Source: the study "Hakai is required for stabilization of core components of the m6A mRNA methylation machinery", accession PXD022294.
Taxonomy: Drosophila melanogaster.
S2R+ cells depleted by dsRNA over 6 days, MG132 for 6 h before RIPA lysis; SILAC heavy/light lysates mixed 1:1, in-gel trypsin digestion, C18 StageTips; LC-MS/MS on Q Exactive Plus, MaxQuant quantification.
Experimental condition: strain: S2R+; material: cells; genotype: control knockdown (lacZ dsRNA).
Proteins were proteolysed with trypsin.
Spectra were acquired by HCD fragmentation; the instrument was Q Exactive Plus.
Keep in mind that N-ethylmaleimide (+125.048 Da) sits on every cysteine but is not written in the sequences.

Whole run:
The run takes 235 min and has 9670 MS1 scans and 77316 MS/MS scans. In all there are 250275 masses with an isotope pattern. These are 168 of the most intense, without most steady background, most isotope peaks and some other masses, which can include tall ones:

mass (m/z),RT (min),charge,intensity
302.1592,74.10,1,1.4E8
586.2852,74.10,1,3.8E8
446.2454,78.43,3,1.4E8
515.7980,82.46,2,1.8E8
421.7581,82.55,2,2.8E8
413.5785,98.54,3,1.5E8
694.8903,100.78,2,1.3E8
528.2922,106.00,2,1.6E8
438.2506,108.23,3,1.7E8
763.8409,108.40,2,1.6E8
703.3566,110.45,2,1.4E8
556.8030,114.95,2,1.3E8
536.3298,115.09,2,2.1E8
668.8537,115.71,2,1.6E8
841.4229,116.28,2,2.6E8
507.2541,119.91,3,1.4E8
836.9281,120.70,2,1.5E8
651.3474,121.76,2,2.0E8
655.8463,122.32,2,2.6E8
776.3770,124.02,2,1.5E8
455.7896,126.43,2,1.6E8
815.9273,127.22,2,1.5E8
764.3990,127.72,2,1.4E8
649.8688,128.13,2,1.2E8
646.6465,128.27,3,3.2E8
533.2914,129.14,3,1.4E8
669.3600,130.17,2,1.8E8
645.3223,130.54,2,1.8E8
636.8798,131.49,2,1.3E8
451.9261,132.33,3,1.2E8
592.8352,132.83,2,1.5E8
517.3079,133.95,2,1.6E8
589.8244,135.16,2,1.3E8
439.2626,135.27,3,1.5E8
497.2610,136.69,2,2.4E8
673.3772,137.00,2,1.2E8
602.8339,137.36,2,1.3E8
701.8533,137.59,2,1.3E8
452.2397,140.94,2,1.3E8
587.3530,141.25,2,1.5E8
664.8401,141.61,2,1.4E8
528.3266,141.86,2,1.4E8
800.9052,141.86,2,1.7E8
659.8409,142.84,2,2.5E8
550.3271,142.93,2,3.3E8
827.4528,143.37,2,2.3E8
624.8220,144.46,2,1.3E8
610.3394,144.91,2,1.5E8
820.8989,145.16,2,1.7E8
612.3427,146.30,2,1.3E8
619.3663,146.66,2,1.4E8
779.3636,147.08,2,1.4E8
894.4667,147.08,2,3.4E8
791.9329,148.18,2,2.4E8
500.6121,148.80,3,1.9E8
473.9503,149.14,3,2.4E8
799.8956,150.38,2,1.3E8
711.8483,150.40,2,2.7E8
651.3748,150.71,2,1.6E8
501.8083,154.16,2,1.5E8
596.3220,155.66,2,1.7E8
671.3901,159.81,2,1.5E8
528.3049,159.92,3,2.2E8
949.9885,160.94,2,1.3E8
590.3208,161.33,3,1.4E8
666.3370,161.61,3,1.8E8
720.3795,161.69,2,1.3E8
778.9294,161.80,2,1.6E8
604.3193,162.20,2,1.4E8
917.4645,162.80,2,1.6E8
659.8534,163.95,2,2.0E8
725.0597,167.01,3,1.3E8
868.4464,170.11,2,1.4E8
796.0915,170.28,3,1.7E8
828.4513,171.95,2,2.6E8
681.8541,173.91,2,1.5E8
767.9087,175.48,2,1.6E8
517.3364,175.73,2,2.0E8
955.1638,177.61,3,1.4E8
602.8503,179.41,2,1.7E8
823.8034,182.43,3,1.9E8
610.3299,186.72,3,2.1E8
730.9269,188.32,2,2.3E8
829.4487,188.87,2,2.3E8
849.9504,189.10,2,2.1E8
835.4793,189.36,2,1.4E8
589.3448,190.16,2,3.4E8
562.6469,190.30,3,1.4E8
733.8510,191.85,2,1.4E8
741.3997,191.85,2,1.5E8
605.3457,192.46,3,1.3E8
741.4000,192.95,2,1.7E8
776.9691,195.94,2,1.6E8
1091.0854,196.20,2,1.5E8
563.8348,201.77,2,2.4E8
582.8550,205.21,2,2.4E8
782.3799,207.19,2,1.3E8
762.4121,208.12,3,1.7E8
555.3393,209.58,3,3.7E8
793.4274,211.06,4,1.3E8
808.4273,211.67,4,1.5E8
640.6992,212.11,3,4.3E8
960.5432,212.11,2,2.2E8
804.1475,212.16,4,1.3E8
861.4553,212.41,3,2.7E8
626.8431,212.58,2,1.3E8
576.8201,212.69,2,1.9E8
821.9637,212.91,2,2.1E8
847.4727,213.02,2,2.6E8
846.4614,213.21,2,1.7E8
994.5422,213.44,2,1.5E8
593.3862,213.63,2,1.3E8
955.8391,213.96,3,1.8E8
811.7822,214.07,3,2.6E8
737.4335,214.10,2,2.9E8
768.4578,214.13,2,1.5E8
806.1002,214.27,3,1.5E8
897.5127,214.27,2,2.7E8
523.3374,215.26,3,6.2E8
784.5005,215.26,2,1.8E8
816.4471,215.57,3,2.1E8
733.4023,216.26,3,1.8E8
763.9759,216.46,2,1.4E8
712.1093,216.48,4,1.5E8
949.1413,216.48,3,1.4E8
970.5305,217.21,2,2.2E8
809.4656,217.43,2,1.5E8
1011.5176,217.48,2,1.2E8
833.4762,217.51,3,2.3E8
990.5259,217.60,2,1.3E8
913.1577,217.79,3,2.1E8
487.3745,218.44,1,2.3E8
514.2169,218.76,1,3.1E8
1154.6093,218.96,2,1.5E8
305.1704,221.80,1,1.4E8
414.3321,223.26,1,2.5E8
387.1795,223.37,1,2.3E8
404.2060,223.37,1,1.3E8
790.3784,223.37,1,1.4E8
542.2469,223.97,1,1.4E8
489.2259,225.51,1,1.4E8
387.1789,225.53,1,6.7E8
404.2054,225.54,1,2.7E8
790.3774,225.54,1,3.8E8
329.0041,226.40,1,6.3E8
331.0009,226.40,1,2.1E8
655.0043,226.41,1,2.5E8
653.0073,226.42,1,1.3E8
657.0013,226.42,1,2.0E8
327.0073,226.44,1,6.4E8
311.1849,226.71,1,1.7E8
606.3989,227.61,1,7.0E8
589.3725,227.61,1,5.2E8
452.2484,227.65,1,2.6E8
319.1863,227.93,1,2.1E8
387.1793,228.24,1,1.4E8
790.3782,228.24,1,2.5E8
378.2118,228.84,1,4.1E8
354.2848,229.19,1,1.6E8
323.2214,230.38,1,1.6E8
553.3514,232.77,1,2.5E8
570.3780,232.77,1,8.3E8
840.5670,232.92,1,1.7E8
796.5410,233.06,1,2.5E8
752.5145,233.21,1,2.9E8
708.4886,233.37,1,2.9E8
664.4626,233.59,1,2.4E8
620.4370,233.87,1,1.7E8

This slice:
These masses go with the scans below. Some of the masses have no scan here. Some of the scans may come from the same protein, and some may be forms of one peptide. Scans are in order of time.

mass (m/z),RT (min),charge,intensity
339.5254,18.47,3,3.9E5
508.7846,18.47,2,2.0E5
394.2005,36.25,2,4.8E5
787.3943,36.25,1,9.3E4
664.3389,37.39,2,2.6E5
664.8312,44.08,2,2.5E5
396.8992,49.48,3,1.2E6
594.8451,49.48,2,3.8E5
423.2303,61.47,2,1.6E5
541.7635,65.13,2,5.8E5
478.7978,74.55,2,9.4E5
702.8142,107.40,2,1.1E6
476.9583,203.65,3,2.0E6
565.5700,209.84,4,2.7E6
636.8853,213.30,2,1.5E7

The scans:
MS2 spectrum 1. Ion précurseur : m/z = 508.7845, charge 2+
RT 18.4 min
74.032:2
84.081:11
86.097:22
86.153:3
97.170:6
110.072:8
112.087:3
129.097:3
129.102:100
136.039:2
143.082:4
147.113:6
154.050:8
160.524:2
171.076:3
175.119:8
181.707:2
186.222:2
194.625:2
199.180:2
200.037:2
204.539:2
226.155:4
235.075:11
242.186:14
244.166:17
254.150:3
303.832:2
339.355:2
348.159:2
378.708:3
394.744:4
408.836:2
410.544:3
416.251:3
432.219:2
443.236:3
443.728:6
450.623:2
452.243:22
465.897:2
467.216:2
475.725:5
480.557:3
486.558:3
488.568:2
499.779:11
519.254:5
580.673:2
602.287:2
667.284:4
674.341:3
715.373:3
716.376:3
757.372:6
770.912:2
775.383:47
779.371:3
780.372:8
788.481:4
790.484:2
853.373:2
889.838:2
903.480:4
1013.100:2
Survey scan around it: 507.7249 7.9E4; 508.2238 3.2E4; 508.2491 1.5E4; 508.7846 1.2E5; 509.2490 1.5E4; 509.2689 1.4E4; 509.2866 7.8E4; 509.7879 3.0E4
Peptide call: IKTEETAPK (very high)
Source protein: Proteasome-associated protein ECM29 homolog (CG8858, Q9V677)
Identified fragments: 147.11 (y1), 244.17 (y2), 416.25 (y4), 674.34 (y6), 775.38 (y7), 903.48 (y8), 452.24 (y8²⁺), 242.19 (b2), 129.10 (y1-H2O), 226.16 (y2-H2O), 757.37 (y7-H2O), 443.24 (y8-H2O²⁺), 443.73 (y8-NH3²⁺), 499.78 (precursor-H2O²⁺), 84.08 (imm(K-NH3)), 86.10 (imm(L/I))
Probably mixed in: SM[Oxidation]IM[Oxidation]SGAER, charge 2, m/z 507.22; its peaks: 175.12 (y1), 235.08 (b2), 348.16 (b3), 432.22 (y4), 519.25 (y5), 779.37 (y7)

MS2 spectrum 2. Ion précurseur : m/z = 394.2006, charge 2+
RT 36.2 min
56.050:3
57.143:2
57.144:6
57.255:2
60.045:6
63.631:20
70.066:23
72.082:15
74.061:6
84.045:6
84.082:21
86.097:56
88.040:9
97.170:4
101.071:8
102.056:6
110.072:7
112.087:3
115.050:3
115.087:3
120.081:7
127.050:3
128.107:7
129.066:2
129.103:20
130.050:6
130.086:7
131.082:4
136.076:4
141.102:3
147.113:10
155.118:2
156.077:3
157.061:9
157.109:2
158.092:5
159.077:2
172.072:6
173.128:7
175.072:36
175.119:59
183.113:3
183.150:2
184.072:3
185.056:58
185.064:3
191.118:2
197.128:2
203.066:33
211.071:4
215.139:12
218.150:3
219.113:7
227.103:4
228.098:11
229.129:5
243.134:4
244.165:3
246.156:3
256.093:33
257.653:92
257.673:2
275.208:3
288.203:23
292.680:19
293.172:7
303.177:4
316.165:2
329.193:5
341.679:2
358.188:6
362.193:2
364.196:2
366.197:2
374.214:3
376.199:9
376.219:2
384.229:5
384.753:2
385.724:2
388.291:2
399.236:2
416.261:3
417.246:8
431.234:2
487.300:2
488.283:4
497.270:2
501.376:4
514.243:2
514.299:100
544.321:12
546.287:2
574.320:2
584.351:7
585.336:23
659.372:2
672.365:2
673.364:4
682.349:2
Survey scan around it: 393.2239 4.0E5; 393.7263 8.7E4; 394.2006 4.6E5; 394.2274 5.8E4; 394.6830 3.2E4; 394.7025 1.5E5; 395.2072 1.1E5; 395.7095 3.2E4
Peptide call: DSAPEIR (very high)
Source protein: Proteasome-associated protein ECM29 homolog (CG8858, Q9V677)
Identified fragments: 175.12 (y1), 288.20 (y2), 417.25 (y3), 514.30 (y4), 257.65 (y4²⁺), 585.34 (y5), 293.17 (y5²⁺), 672.37 (y6), 203.07 (b2), 157.11 (y1-H2O), 158.09 (y1-NH3), 399.24 (y3-H2O), 497.27 (y4-NH3), 185.06 (b2-H2O), 256.09 (b3-H2O), 88.04 (a1), 175.07 (a2), 131.08 (SA-CO internal), 159.08 (SA internal), 215.14 (EI-CO internal), 227.10 (PE internal), 243.13 (EI internal), 60.05 (imm(S)), 70.07 (imm(P)), 84.05 (imm(E-H2O)), 86.10 (imm(L/I)), 102.06 (imm(E)), 112.09 (imm(R-NH3))

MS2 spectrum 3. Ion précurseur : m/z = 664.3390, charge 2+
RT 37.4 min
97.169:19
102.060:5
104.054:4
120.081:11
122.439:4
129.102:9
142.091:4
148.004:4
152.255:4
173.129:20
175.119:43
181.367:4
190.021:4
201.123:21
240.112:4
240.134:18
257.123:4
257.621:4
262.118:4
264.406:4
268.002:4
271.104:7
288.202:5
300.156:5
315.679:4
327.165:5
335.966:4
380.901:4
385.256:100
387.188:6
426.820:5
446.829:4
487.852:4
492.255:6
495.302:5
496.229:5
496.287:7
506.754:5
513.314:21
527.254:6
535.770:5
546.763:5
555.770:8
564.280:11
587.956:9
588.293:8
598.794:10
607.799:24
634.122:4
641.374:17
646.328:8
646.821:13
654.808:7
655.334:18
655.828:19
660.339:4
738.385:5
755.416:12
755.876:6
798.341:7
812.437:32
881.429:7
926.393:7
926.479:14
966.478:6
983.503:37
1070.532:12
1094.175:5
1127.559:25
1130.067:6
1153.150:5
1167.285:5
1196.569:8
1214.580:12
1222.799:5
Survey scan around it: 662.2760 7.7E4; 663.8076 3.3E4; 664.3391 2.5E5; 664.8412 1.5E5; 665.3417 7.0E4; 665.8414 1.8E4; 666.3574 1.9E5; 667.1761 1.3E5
Peptide call: LSGSGNGNQQPLR (very high)
Source protein: Proteasome-associated protein ECM29 homolog (CG8858, Q9V677)
Identified fragments: 175.12 (y1), 288.20 (y2), 385.26 (y3), 513.31 (y4), 641.37 (y5), 755.42 (y6), 812.44 (y7), 926.48 (y8), 983.50 (y9), 492.26 (y9²⁺), 1070.53 (y10), 535.77 (y10²⁺), 1127.56 (y11), 564.28 (y11²⁺), 1214.58 (y12), 607.80 (y12²⁺), 201.12 (b2), 495.30 (y4-H2O), 496.29 (y4-NH3), 738.39 (y6-NH3), 966.48 (y9-NH3), 527.25 (y10-NH3²⁺), 555.77 (y11-NH3²⁺), 1196.57 (y12-H2O), 598.79 (y12-H2O²⁺), 240.13 (b3-H2O), 327.17 (b4-H2O), 798.34 (b9-NH3), 926.39 (b10-NH3), 173.13 (a2), 655.33 (precursor-H2O²⁺), 655.83 (precursor-NH3²⁺), 257.12 (QQ internal)

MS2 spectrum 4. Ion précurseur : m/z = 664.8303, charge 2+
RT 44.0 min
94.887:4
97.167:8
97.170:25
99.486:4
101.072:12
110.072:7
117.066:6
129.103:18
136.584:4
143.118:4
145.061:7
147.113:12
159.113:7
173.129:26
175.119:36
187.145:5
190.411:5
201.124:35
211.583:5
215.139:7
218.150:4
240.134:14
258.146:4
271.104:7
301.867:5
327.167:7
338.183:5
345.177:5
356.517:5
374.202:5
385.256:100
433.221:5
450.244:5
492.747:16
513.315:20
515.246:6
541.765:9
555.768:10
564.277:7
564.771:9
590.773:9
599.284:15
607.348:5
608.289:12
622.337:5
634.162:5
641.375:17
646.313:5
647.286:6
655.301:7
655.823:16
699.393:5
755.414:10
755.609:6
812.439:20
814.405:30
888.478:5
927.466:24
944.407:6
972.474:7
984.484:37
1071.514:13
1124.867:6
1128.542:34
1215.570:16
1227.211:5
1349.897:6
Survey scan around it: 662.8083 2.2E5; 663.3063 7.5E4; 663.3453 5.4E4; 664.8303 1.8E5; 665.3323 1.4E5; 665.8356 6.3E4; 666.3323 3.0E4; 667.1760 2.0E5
Relative to scan 3, this peptide measures about 0.98 Da heavier. The peaks in common include scan 3's b2, y1, y3, y4, y5, y6 and y7. Moved by the same mass, divided by the ion's charge: that scan's y8 to 927.47, y9 to 984.48, y9²⁺ to 492.75, y10 to 1071.51, y11 to 1128.54.
Peptide call: LSGSGN[Deamidated]GNQQPLR (very high)
Source protein: Proteasome-associated protein ECM29 homolog (CG8858, Q9V677)
Identified fragments: 175.12 (y1), 385.26 (y3), 513.32 (y4), 641.38 (y5), 755.41 (y6), 812.44 (y7), 927.47 (y8), 984.48 (y9), 492.75 (y9²⁺), 1071.51 (y10), 1128.54 (y11), 564.77 (y11²⁺), 1215.57 (y12), 608.29 (y12²⁺), 201.12 (b2), 258.15 (b3), 345.18 (b4), 944.41 (b10), 555.77 (y11-H2O²⁺), 599.28 (y12-H2O²⁺), 240.13 (b3-H2O), 327.17 (b4-H2O), 173.13 (a2), 655.82 (precursor-H2O²⁺), 117.07 (SG-CO internal), 145.06 (SG internal), 101.07 (imm(Q))

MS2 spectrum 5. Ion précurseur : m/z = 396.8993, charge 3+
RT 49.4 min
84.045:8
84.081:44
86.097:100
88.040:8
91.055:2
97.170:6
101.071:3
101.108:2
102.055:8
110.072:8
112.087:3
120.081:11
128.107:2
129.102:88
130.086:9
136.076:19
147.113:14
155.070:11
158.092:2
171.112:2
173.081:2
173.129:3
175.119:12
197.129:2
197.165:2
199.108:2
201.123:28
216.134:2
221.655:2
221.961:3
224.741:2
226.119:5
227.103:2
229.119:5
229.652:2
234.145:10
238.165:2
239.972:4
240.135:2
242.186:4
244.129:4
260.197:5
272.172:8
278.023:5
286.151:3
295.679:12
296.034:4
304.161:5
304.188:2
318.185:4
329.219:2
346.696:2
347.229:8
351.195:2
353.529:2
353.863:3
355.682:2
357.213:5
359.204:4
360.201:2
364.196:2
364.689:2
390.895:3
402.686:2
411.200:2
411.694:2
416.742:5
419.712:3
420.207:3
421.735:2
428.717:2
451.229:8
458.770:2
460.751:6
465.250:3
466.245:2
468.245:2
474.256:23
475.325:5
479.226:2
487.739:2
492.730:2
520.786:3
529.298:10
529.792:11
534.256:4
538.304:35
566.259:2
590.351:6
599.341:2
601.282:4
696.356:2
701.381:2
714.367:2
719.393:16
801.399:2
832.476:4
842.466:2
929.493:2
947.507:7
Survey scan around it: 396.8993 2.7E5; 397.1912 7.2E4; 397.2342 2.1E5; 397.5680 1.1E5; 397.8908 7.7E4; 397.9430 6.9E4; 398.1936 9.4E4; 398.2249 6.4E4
Peptide call: IKDIEDKLSK (very high)
Source protein: Proteasome-associated protein ECM29 homolog (CG8858, Q9V677)
Identified fragments: 147.11 (y1), 234.15 (y2), 347.23 (y3), 475.33 (y4), 238.17 (y4²⁺), 590.35 (y5), 295.68 (y5²⁺), 719.39 (y6), 360.20 (y6²⁺), 832.48 (y7), 416.74 (y7²⁺), 947.51 (y8), 474.26 (y8²⁺), 538.30 (y9²⁺), 359.20 (y9³⁺), 242.19 (b2), 357.21 (b3), 599.34 (b5), 714.37 (b6), 842.47 (b7), 421.74 (b7²⁺), 129.10 (y1-H2O), 130.09 (y1-NH3), 216.13 (y2-H2O), 229.65 (y4-NH3²⁺), 701.38 (y6-H2O), 351.20 (y6-H2O²⁺), 929.49 (y8-H2O), 465.25 (y8-H2O²⁺), 529.30 (y9-H2O²⁺), 529.79 (y9-NH3²⁺), 696.36 (b6-H2O), 329.22 (a3), 390.90 (precursor-H2O³⁺), 173.13 (LS-CO internal), 201.12 (LS internal), 229.12 (DI internal), 244.13 (KD internal), 84.05 (imm(E-H2O)), 84.08 (imm(K-NH3)), 86.10 (imm(L/I)), 88.04 (imm(D)), 101.11 (imm(K)), 102.06 (imm(E))

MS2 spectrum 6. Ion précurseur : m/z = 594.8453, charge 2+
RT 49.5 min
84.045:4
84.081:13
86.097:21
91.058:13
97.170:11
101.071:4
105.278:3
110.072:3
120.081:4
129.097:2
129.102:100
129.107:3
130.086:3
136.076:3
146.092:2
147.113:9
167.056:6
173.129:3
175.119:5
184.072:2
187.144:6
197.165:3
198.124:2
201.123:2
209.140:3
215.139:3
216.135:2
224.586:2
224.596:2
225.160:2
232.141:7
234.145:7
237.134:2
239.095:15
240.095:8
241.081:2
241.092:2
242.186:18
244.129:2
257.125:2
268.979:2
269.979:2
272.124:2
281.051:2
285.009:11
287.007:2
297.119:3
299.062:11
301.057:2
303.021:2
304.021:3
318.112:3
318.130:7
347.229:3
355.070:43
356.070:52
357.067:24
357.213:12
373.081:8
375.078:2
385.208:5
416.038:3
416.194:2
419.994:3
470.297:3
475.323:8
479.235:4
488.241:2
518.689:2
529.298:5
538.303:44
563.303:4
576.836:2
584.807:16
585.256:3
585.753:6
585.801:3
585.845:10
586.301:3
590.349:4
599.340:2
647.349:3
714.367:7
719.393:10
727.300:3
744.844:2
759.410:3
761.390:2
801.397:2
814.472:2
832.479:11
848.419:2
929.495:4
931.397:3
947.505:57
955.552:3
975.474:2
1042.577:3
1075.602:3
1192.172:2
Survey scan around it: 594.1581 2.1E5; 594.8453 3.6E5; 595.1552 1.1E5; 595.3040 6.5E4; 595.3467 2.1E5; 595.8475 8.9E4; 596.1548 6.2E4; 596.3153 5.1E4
The same neutral mass as scan 5, in a different charge state and at about the same time. Shared peaks include that scan's y2, y3, y4, y5, y6, y7, y8 and y9²⁺.
Peptide call: IKDIEDKLSK (very high)
Source protein: Proteasome-associated protein ECM29 homolog (CG8858, Q9V677)
Identified fragments: 147.11 (y1), 234.15 (y2), 347.23 (y3), 475.32 (y4), 590.35 (y5), 719.39 (y6), 832.48 (y7), 947.51 (y8), 1075.60 (y9), 538.30 (y9²⁺), 242.19 (b2), 357.21 (b3), 470.30 (b4), 599.34 (b5), 714.37 (b6), 955.55 (b8), 1042.58 (b9), 129.10 (y1-H2O), 130.09 (y1-NH3), 216.14 (y2-H2O), 814.47 (y7-H2O), 929.50 (y8-H2O), 529.30 (y9-H2O²⁺), 225.16 (b2-NH3), 585.85 (precursor-H2O²⁺), 84.05 (imm(E-H2O)), 84.08 (imm(K-NH3)), 86.10 (imm(L/I))

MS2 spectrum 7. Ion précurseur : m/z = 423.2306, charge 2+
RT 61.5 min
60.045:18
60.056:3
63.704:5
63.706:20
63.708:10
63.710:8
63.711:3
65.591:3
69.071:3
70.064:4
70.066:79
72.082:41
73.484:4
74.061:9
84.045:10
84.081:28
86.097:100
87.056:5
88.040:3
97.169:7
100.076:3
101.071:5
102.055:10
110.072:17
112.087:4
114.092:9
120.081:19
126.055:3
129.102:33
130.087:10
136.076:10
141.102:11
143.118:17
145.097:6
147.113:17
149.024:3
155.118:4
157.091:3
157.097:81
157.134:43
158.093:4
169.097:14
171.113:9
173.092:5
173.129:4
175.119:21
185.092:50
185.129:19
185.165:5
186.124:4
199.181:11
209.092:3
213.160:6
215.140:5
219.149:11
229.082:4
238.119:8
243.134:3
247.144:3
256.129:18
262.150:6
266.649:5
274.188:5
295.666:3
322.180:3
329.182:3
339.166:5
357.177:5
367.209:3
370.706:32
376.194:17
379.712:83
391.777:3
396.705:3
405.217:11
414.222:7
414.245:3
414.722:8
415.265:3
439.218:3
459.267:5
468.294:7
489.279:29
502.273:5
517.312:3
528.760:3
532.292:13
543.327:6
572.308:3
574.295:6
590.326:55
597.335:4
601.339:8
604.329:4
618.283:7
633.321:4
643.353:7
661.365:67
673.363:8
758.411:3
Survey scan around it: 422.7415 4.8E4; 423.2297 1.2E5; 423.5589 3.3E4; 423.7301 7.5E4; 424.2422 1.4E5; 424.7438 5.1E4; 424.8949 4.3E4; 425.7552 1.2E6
Peptide call: SPALWGSK (moderate)
Source protein: Pol protein (pol, Q9GP60), if the peptide is right
Identified fragments: 147.11 (y1), 590.33 (y5), 295.67 (y5²⁺), 661.37 (y6), 758.41 (y7), 379.71 (y7²⁺), 185.09 (b2), 256.13 (b3), 129.10 (y1-H2O), 130.09 (y1-NH3), 572.31 (y5-H2O), 643.35 (y6-H2O), 322.18 (y6-H2O²⁺), 370.71 (y7-H2O²⁺), 238.12 (b3-H2O), 60.05 (a1), 157.10 (a2), 414.22 (precursor-H2O²⁺), 414.72 (precursor-NH3²⁺), 141.10 (PA-CO internal), 157.13 (AL-CO internal), 169.10 (PA internal), 185.13 (AL internal), 70.07 (imm(P)), 84.08 (imm(K-NH3)), 86.10 (imm(L/I))

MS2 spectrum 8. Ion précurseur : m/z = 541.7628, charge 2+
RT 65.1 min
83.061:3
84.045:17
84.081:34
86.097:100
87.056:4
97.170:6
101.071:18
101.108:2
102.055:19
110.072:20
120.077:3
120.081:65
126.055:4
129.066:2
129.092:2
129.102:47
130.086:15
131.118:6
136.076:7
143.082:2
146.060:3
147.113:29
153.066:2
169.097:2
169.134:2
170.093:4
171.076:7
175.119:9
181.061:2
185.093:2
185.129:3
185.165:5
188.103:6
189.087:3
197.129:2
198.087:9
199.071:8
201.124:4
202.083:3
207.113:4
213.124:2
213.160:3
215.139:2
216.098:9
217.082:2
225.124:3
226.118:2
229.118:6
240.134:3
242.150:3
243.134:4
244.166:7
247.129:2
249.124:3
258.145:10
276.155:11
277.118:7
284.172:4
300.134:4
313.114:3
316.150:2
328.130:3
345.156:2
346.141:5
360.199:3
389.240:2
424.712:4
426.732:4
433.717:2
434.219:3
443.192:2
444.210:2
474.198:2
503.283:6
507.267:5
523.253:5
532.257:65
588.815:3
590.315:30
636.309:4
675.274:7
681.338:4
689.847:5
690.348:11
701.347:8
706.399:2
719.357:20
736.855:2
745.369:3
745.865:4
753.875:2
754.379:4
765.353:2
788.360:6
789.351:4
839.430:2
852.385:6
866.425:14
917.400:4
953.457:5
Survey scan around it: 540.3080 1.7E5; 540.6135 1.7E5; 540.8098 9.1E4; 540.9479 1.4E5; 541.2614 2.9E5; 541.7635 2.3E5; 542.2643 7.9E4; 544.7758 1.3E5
Peptide call: QSFESNLEK at M+1 (very high)
Source protein: Proteasome-associated protein ECM29 homolog (CG8858, Q9V677)
Identified fragments: 147.11 (y1), 276.16 (y2), 389.24 (y3), 503.28 (y4), 590.32 (y5), 719.36 (y6), 866.43 (y7), 433.72 (y7²⁺), 953.46 (y8), 216.10 (b2), 129.10 (y1-H2O), 130.09 (y1-NH3), 258.15 (y2-H2O), 701.35 (y6-H2O), 424.71 (y7-H2O²⁺), 198.09 (b2-H2O), 199.07 (b2-NH3), 345.16 (b3-H2O), 346.14 (b3-NH3), 474.20 (b4-H2O), 675.27 (b6-H2O), 788.36 (b7-H2O), 917.40 (b8-H2O), 101.07 (a1), 188.10 (a2), 532.26 (precursor-H2O²⁺), 189.09 (ES-CO internal), 202.08 (SN internal), 215.14 (LE-CO internal), 217.08 (ES internal), 225.12 (LE-H2O internal), 243.13 (LE internal), 249.12 (FE-CO internal), 277.12 (FE internal), 444.21 (ESNL internal), 84.05 (imm(E-H2O)), 84.08 (imm(K-NH3)), 86.10 (imm(L/I)), 87.06 (imm(N)), 101.11 (imm(K)), 102.06 (imm(E)), 120.08 (imm(F)), 434.22 (y7²⁺ iso1)

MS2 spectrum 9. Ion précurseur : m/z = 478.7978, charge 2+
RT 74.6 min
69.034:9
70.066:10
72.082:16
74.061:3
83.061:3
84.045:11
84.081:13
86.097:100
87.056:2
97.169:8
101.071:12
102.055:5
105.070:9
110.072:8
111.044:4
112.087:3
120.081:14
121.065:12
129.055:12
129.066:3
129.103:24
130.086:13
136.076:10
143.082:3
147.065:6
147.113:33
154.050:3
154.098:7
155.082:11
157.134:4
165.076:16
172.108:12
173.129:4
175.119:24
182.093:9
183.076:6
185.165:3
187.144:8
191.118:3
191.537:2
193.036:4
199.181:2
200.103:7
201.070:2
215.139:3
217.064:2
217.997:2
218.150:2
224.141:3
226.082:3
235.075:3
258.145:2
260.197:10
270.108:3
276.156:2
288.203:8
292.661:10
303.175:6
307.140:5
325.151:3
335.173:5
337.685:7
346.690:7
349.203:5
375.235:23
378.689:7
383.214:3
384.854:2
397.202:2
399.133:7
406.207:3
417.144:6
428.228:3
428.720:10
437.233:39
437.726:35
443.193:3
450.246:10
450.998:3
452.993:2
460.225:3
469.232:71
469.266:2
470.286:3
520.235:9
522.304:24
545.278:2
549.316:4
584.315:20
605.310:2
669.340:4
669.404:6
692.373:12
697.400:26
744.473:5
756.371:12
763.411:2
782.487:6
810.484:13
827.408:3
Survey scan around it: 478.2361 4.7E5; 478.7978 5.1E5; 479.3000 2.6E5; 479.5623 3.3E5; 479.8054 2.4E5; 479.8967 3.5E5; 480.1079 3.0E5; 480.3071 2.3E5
Peptide call: unassigned
Part of the spectrum fits: QASM[Oxidation]FSLR, charge 2, m/z 478.24; its peaks: 175.12 (y1), 200.10 (b2), 288.20 (y2), 375.24 (y3), 522.30 (y4), 669.34 (y5), 756.37 (y6), 827.41 (y7)

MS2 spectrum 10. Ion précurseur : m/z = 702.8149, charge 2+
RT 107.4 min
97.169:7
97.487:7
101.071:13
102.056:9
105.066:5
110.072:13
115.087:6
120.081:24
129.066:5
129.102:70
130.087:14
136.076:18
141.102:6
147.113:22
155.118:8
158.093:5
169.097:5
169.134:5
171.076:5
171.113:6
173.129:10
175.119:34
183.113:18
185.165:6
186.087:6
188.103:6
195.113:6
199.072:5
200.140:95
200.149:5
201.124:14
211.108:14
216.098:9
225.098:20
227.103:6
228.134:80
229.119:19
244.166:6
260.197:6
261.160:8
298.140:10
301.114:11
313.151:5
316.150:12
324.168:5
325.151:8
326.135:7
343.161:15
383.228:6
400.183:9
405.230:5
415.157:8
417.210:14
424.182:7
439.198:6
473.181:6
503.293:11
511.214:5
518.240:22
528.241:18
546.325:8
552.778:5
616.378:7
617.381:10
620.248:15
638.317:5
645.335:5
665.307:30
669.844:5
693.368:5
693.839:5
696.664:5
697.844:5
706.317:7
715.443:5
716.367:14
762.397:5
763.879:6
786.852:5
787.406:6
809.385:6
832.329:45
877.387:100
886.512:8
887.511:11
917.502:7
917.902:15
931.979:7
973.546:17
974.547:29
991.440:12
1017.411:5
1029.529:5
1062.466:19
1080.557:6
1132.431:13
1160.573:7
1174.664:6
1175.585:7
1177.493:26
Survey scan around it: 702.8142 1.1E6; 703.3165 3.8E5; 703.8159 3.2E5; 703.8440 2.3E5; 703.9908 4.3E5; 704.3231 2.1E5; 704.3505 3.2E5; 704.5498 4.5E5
Peptide call: unknown

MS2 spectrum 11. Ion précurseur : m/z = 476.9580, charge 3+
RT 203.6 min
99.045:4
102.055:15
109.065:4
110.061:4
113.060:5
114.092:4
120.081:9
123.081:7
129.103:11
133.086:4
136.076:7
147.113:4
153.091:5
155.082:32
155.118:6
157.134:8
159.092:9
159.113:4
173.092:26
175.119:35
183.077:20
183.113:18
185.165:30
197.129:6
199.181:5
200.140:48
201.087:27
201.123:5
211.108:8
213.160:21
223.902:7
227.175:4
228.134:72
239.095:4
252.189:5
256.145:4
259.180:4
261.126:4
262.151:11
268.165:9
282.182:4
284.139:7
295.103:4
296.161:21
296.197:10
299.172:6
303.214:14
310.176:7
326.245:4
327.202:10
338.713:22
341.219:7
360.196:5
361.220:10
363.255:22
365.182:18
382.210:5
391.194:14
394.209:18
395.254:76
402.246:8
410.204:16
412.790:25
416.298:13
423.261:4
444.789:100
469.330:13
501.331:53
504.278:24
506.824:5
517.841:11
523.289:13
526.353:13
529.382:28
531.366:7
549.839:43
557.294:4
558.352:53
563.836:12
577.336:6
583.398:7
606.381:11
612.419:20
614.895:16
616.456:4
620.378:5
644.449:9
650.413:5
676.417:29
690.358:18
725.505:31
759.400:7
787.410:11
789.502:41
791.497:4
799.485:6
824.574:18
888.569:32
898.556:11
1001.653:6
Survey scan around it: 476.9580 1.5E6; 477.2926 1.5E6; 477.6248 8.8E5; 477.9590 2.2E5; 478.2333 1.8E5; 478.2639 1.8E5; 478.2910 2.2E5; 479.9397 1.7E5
Peptide call: EALNIVLM[Oxidation]LIKR (very high)
Source protein: Proteasome-associated protein ECM29 homolog (CG8858, Q9V677)
Identified fragments: 175.12 (y1), 303.21 (y2), 416.30 (y3), 529.38 (y4), 676.42 (y5), 338.71 (y5²⁺), 789.50 (y6), 395.25 (y6²⁺), 888.57 (y7), 444.79 (y7²⁺), 1001.65 (y8), 501.33 (y8²⁺), 558.35 (y9²⁺), 614.90 (y10²⁺), 650.41 (y11²⁺), 201.09 (b2), 200.14 (y3-NH3²⁺), 612.42 (y5-CH4SO), 725.51 (y6-CH4SO), 363.26 (y6-CH4SO²⁺), 824.57 (y7-CH4SO), 412.79 (y7-CH4SO²⁺), 469.33 (y8-CH4SO²⁺), 526.35 (y9-CH4SO²⁺), 549.84 (y9-NH3²⁺), 606.38 (y10-NH3²⁺), 183.08 (b2-H2O), 296.16 (b3-H2O), 410.20 (b4-H2O), 523.29 (b5-H2O), 102.06 (a1), 173.09 (a2), 185.17 (IV-CO internal), 199.18 (LI-CO internal), 213.16 (IV internal), 227.18 (LI internal), 228.13 (LN internal), 261.13 (LM[Oxidation] internal), 299.17 (ALN internal), 326.25 (IVL internal), 327.20 (NIV internal), 341.22 (LNI internal), 360.20 (VLM[Oxidation] internal)

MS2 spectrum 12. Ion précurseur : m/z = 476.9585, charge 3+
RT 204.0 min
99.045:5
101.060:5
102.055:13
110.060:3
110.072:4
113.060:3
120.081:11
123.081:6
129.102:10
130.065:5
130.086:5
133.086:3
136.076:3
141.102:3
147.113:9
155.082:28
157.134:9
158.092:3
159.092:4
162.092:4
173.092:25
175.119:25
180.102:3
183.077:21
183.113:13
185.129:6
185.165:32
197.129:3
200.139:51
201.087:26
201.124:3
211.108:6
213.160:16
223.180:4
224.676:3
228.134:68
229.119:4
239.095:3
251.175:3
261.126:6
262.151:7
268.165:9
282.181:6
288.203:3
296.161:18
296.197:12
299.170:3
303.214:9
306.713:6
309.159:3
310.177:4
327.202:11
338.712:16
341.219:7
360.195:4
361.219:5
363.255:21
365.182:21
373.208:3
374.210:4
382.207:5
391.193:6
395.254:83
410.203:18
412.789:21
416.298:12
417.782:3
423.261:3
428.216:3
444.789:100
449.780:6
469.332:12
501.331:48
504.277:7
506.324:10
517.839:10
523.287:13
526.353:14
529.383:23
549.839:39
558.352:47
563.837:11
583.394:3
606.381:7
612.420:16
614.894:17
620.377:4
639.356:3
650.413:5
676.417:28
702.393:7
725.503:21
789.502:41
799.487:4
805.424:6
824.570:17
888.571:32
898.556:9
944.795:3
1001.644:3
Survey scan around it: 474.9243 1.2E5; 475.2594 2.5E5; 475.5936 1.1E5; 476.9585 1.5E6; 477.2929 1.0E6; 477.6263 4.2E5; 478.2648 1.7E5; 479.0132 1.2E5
The same precursor as scan 11 and at about the same time. Shared peaks include scan 11's y6, y6²⁺, y7, y7²⁺, y8²⁺, y9²⁺, y10²⁺ and y11²⁺.
Peptide call: EALNIVLM[Oxidation]LIKR (very high)
Source protein: Proteasome-associated protein ECM29 homolog (CG8858, Q9V677)
Identified fragments: 175.12 (y1), 303.21 (y2), 416.30 (y3), 529.38 (y4), 676.42 (y5), 338.71 (y5²⁺), 789.50 (y6), 395.25 (y6²⁺), 888.57 (y7), 444.79 (y7²⁺), 501.33 (y8²⁺), 558.35 (y9²⁺), 614.89 (y10²⁺), 650.41 (y11²⁺), 201.09 (b2), 428.22 (b4), 158.09 (y1-NH3), 200.14 (y3-NH3²⁺), 612.42 (y5-CH4SO), 306.71 (y5-CH4SO²⁺), 725.50 (y6-CH4SO), 363.26 (y6-CH4SO²⁺), 824.57 (y7-CH4SO), 412.79 (y7-CH4SO²⁺), 469.33 (y8-CH4SO²⁺), 526.35 (y9-CH4SO²⁺), 549.84 (y9-NH3²⁺), 606.38 (y10-NH3²⁺), 183.08 (b2-H2O), 296.16 (b3-H2O), 410.20 (b4-H2O), 523.29 (b5-H2O), 102.06 (a1), 173.09 (a2), 157.13 (AL-CO internal), 185.13 (AL internal), 185.17 (IV-CO internal), 213.16 (IV internal), 228.13 (LN internal), 261.13 (LM[Oxidation] internal), 299.17 (ALN internal), 327.20 (NIV internal), 341.22 (LNI internal), 360.20 (VLM[Oxidation] internal), 374.21 (LM[Oxidation]L internal)

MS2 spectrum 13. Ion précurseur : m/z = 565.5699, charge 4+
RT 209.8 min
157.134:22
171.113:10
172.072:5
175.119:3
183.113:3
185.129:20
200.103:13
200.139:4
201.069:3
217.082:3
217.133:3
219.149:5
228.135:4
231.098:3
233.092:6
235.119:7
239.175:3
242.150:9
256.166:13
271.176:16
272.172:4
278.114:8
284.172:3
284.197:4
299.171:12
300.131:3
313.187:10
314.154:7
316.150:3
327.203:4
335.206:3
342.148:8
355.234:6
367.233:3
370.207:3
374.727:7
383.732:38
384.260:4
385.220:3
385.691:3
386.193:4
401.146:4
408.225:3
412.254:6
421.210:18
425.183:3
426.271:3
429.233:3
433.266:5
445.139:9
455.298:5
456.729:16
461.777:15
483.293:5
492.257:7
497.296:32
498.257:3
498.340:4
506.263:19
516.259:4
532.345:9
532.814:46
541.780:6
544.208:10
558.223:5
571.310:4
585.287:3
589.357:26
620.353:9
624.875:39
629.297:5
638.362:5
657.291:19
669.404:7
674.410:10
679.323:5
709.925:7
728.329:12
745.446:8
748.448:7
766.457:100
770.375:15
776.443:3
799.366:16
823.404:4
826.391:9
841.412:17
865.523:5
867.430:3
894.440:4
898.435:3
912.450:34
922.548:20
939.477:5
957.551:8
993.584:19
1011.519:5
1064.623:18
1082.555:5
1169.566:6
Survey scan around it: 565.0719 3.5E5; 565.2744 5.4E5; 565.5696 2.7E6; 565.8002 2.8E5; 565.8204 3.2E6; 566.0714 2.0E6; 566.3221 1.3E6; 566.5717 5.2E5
Peptide call: ICTDVLAAVALAAGVPHSGLKK (very high)
Source protein: Proteasome-associated protein ECM29 homolog (CG8858, Q9V677)
Identified fragments: 532.35 (y5), 669.40 (y6), 335.21 (y6²⁺), 766.46 (y7), 383.73 (y7²⁺), 865.52 (y8), 433.27 (y8²⁺), 922.55 (y9), 461.78 (y9²⁺), 993.58 (y10), 497.30 (y10²⁺), 1064.62 (y11), 532.81 (y11²⁺), 589.36 (y12²⁺), 624.88 (y13²⁺), 674.41 (y14²⁺), 709.93 (y15²⁺), 745.45 (y16²⁺), 342.15 (b2), 558.22 (b4), 657.29 (b5), 770.38 (b6), 841.41 (b7), 912.45 (b8), 1011.52 (b9), 1082.56 (b10), 748.45 (y7-H2O), 374.73 (y7-H2O²⁺), 425.18 (b3-H2O), 823.40 (b7-H2O), 894.44 (b8-H2O), 314.15 (a2), 629.30 (a5), 157.13 (LA-CO internal), 171.11 (AV internal), 185.13 (LA internal), 200.10 (AAG internal), 217.08 (TD internal), 228.14 (AGV internal), 235.12 (PH internal), 242.15 (AAV internal), 256.17 (LAA internal), 284.20 (VLA internal), 299.17 (AAGV internal), 313.19 (AAVA internal), 316.15 (TDV internal), 327.20 (ALAA internal), 355.23 (VLAA internal), 429.23 (TDVL internal), 445.14 (CTD internal), 492.26 (PHSGL internal), 544.21 (CTDV internal), 620.35 (PHSGLK internal)

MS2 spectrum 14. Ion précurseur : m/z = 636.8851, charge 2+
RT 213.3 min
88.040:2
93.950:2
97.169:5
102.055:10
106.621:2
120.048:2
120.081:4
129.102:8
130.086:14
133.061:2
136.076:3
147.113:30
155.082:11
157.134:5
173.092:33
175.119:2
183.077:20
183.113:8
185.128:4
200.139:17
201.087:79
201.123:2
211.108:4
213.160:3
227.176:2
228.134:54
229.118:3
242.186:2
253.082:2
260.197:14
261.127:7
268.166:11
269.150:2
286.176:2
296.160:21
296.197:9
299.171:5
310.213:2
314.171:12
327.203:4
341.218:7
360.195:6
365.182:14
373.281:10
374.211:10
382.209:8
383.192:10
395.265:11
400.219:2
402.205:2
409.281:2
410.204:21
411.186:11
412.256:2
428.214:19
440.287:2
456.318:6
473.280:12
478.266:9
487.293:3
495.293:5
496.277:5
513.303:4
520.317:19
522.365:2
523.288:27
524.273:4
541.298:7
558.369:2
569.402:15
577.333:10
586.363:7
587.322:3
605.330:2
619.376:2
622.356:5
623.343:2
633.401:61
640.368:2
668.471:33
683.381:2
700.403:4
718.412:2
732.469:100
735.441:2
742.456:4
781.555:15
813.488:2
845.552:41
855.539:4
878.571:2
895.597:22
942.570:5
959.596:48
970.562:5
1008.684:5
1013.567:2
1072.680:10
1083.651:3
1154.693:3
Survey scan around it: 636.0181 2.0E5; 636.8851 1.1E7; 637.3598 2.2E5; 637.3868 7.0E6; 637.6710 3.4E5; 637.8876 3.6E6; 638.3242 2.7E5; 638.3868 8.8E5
Compared with scan 11, the neutral mass is about 156.10 Da lighter. Recurring here: that scan's b2. Moved by the same mass: that scan's y2 to 147.11 (y1 here), y3 to 260.20 (y2 here), y4 to 373.28 (y3 here), y5 to 520.32 (y4 here), y6 to 633.40 (y5 here).
Peptide call: EALNIVLM[Oxidation]LIK (very high)
Source protein: Proteasome-associated protein ECM29 homolog (CG8858, Q9V677)
Identified fragments: 147.11 (y1), 260.20 (y2), 373.28 (y3), 520.32 (y4), 633.40 (y5), 732.47 (y6), 845.55 (y7), 959.60 (y8), 1072.68 (y9), 201.09 (b2), 314.17 (b3), 428.21 (b4), 541.30 (b5), 640.37 (b6), 1013.57 (b9), 129.10 (y1-H2O), 130.09 (y1-NH3), 242.19 (y2-H2O), 456.32 (y4-CH4SO), 569.40 (y5-CH4SO), 668.47 (y6-CH4SO), 781.56 (y7-CH4SO), 895.60 (y8-CH4SO), 942.57 (y8-NH3), 1008.68 (y9-CH4SO), 183.08 (b2-H2O), 296.16 (b3-H2O), 410.20 (b4-H2O), 411.19 (b4-NH3), 523.29 (b5-H2O), 524.27 (b5-NH3), 622.36 (b6-H2O), 623.34 (b6-NH3), 735.44 (b7-H2O), 102.06 (a1), 173.09 (a2), 286.18 (a3), 400.22 (a4), 513.30 (a5), 157.13 (AL-CO internal), 185.13 (AL internal), 200.14 (LN-CO internal), 213.16 (IV internal), 227.18 (LI internal), 228.13 (LN internal), 261.13 (LM[Oxidation] internal), 299.17 (ALN internal), 327.20 (NIV internal), 341.22 (LNI internal), 360.20 (VLM[Oxidation] internal), 374.21 (LM[Oxidation]L internal), 412.26 (ALNI internal), 440.29 (LNIV internal), 473.28 (IVLM[Oxidation] internal), 487.29 (LM[Oxidation]LI internal)

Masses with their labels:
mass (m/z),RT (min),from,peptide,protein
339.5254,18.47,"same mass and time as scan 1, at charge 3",IKTEETAPK,CG8858
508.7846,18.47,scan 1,IKTEETAPK,CG8858
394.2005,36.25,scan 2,DSAPEIR,CG8858
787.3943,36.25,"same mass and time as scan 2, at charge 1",DSAPEIR,CG8858
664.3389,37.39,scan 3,LSGSGNGNQQPLR,CG8858
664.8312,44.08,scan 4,LSGSGN[Deamidated]GNQQPLR,CG8858
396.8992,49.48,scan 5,IKDIEDKLSK,CG8858
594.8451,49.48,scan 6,IKDIEDKLSK,CG8858
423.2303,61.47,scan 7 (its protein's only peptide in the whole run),SPALWGSK (uncertain),"pol, if the peptide is right (rests on one peptide)"
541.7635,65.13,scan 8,QSFESNLEK at M+1,CG8858
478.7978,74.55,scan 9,unknown,-
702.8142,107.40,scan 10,unknown,-
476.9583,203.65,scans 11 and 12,EALNIVLM[Oxidation]LIKR,CG8858
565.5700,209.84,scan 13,ICTDVLAAVALAAGVPHSGLKK,CG8858
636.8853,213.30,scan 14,EALNIVLM[Oxidation]LIK,CG8858

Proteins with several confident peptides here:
- Scans 1, 2, 3, 4, 5, 6, 8, 11, 12, 13 and 14: 8 peptides of Proteasome-associated protein ECM29 homolog (CG8858, Q9V677). These scans cover residues 1788-1796, 1805-1851, 1855-1863, 1867-1873 and 1876-1885 of its 1890 residues.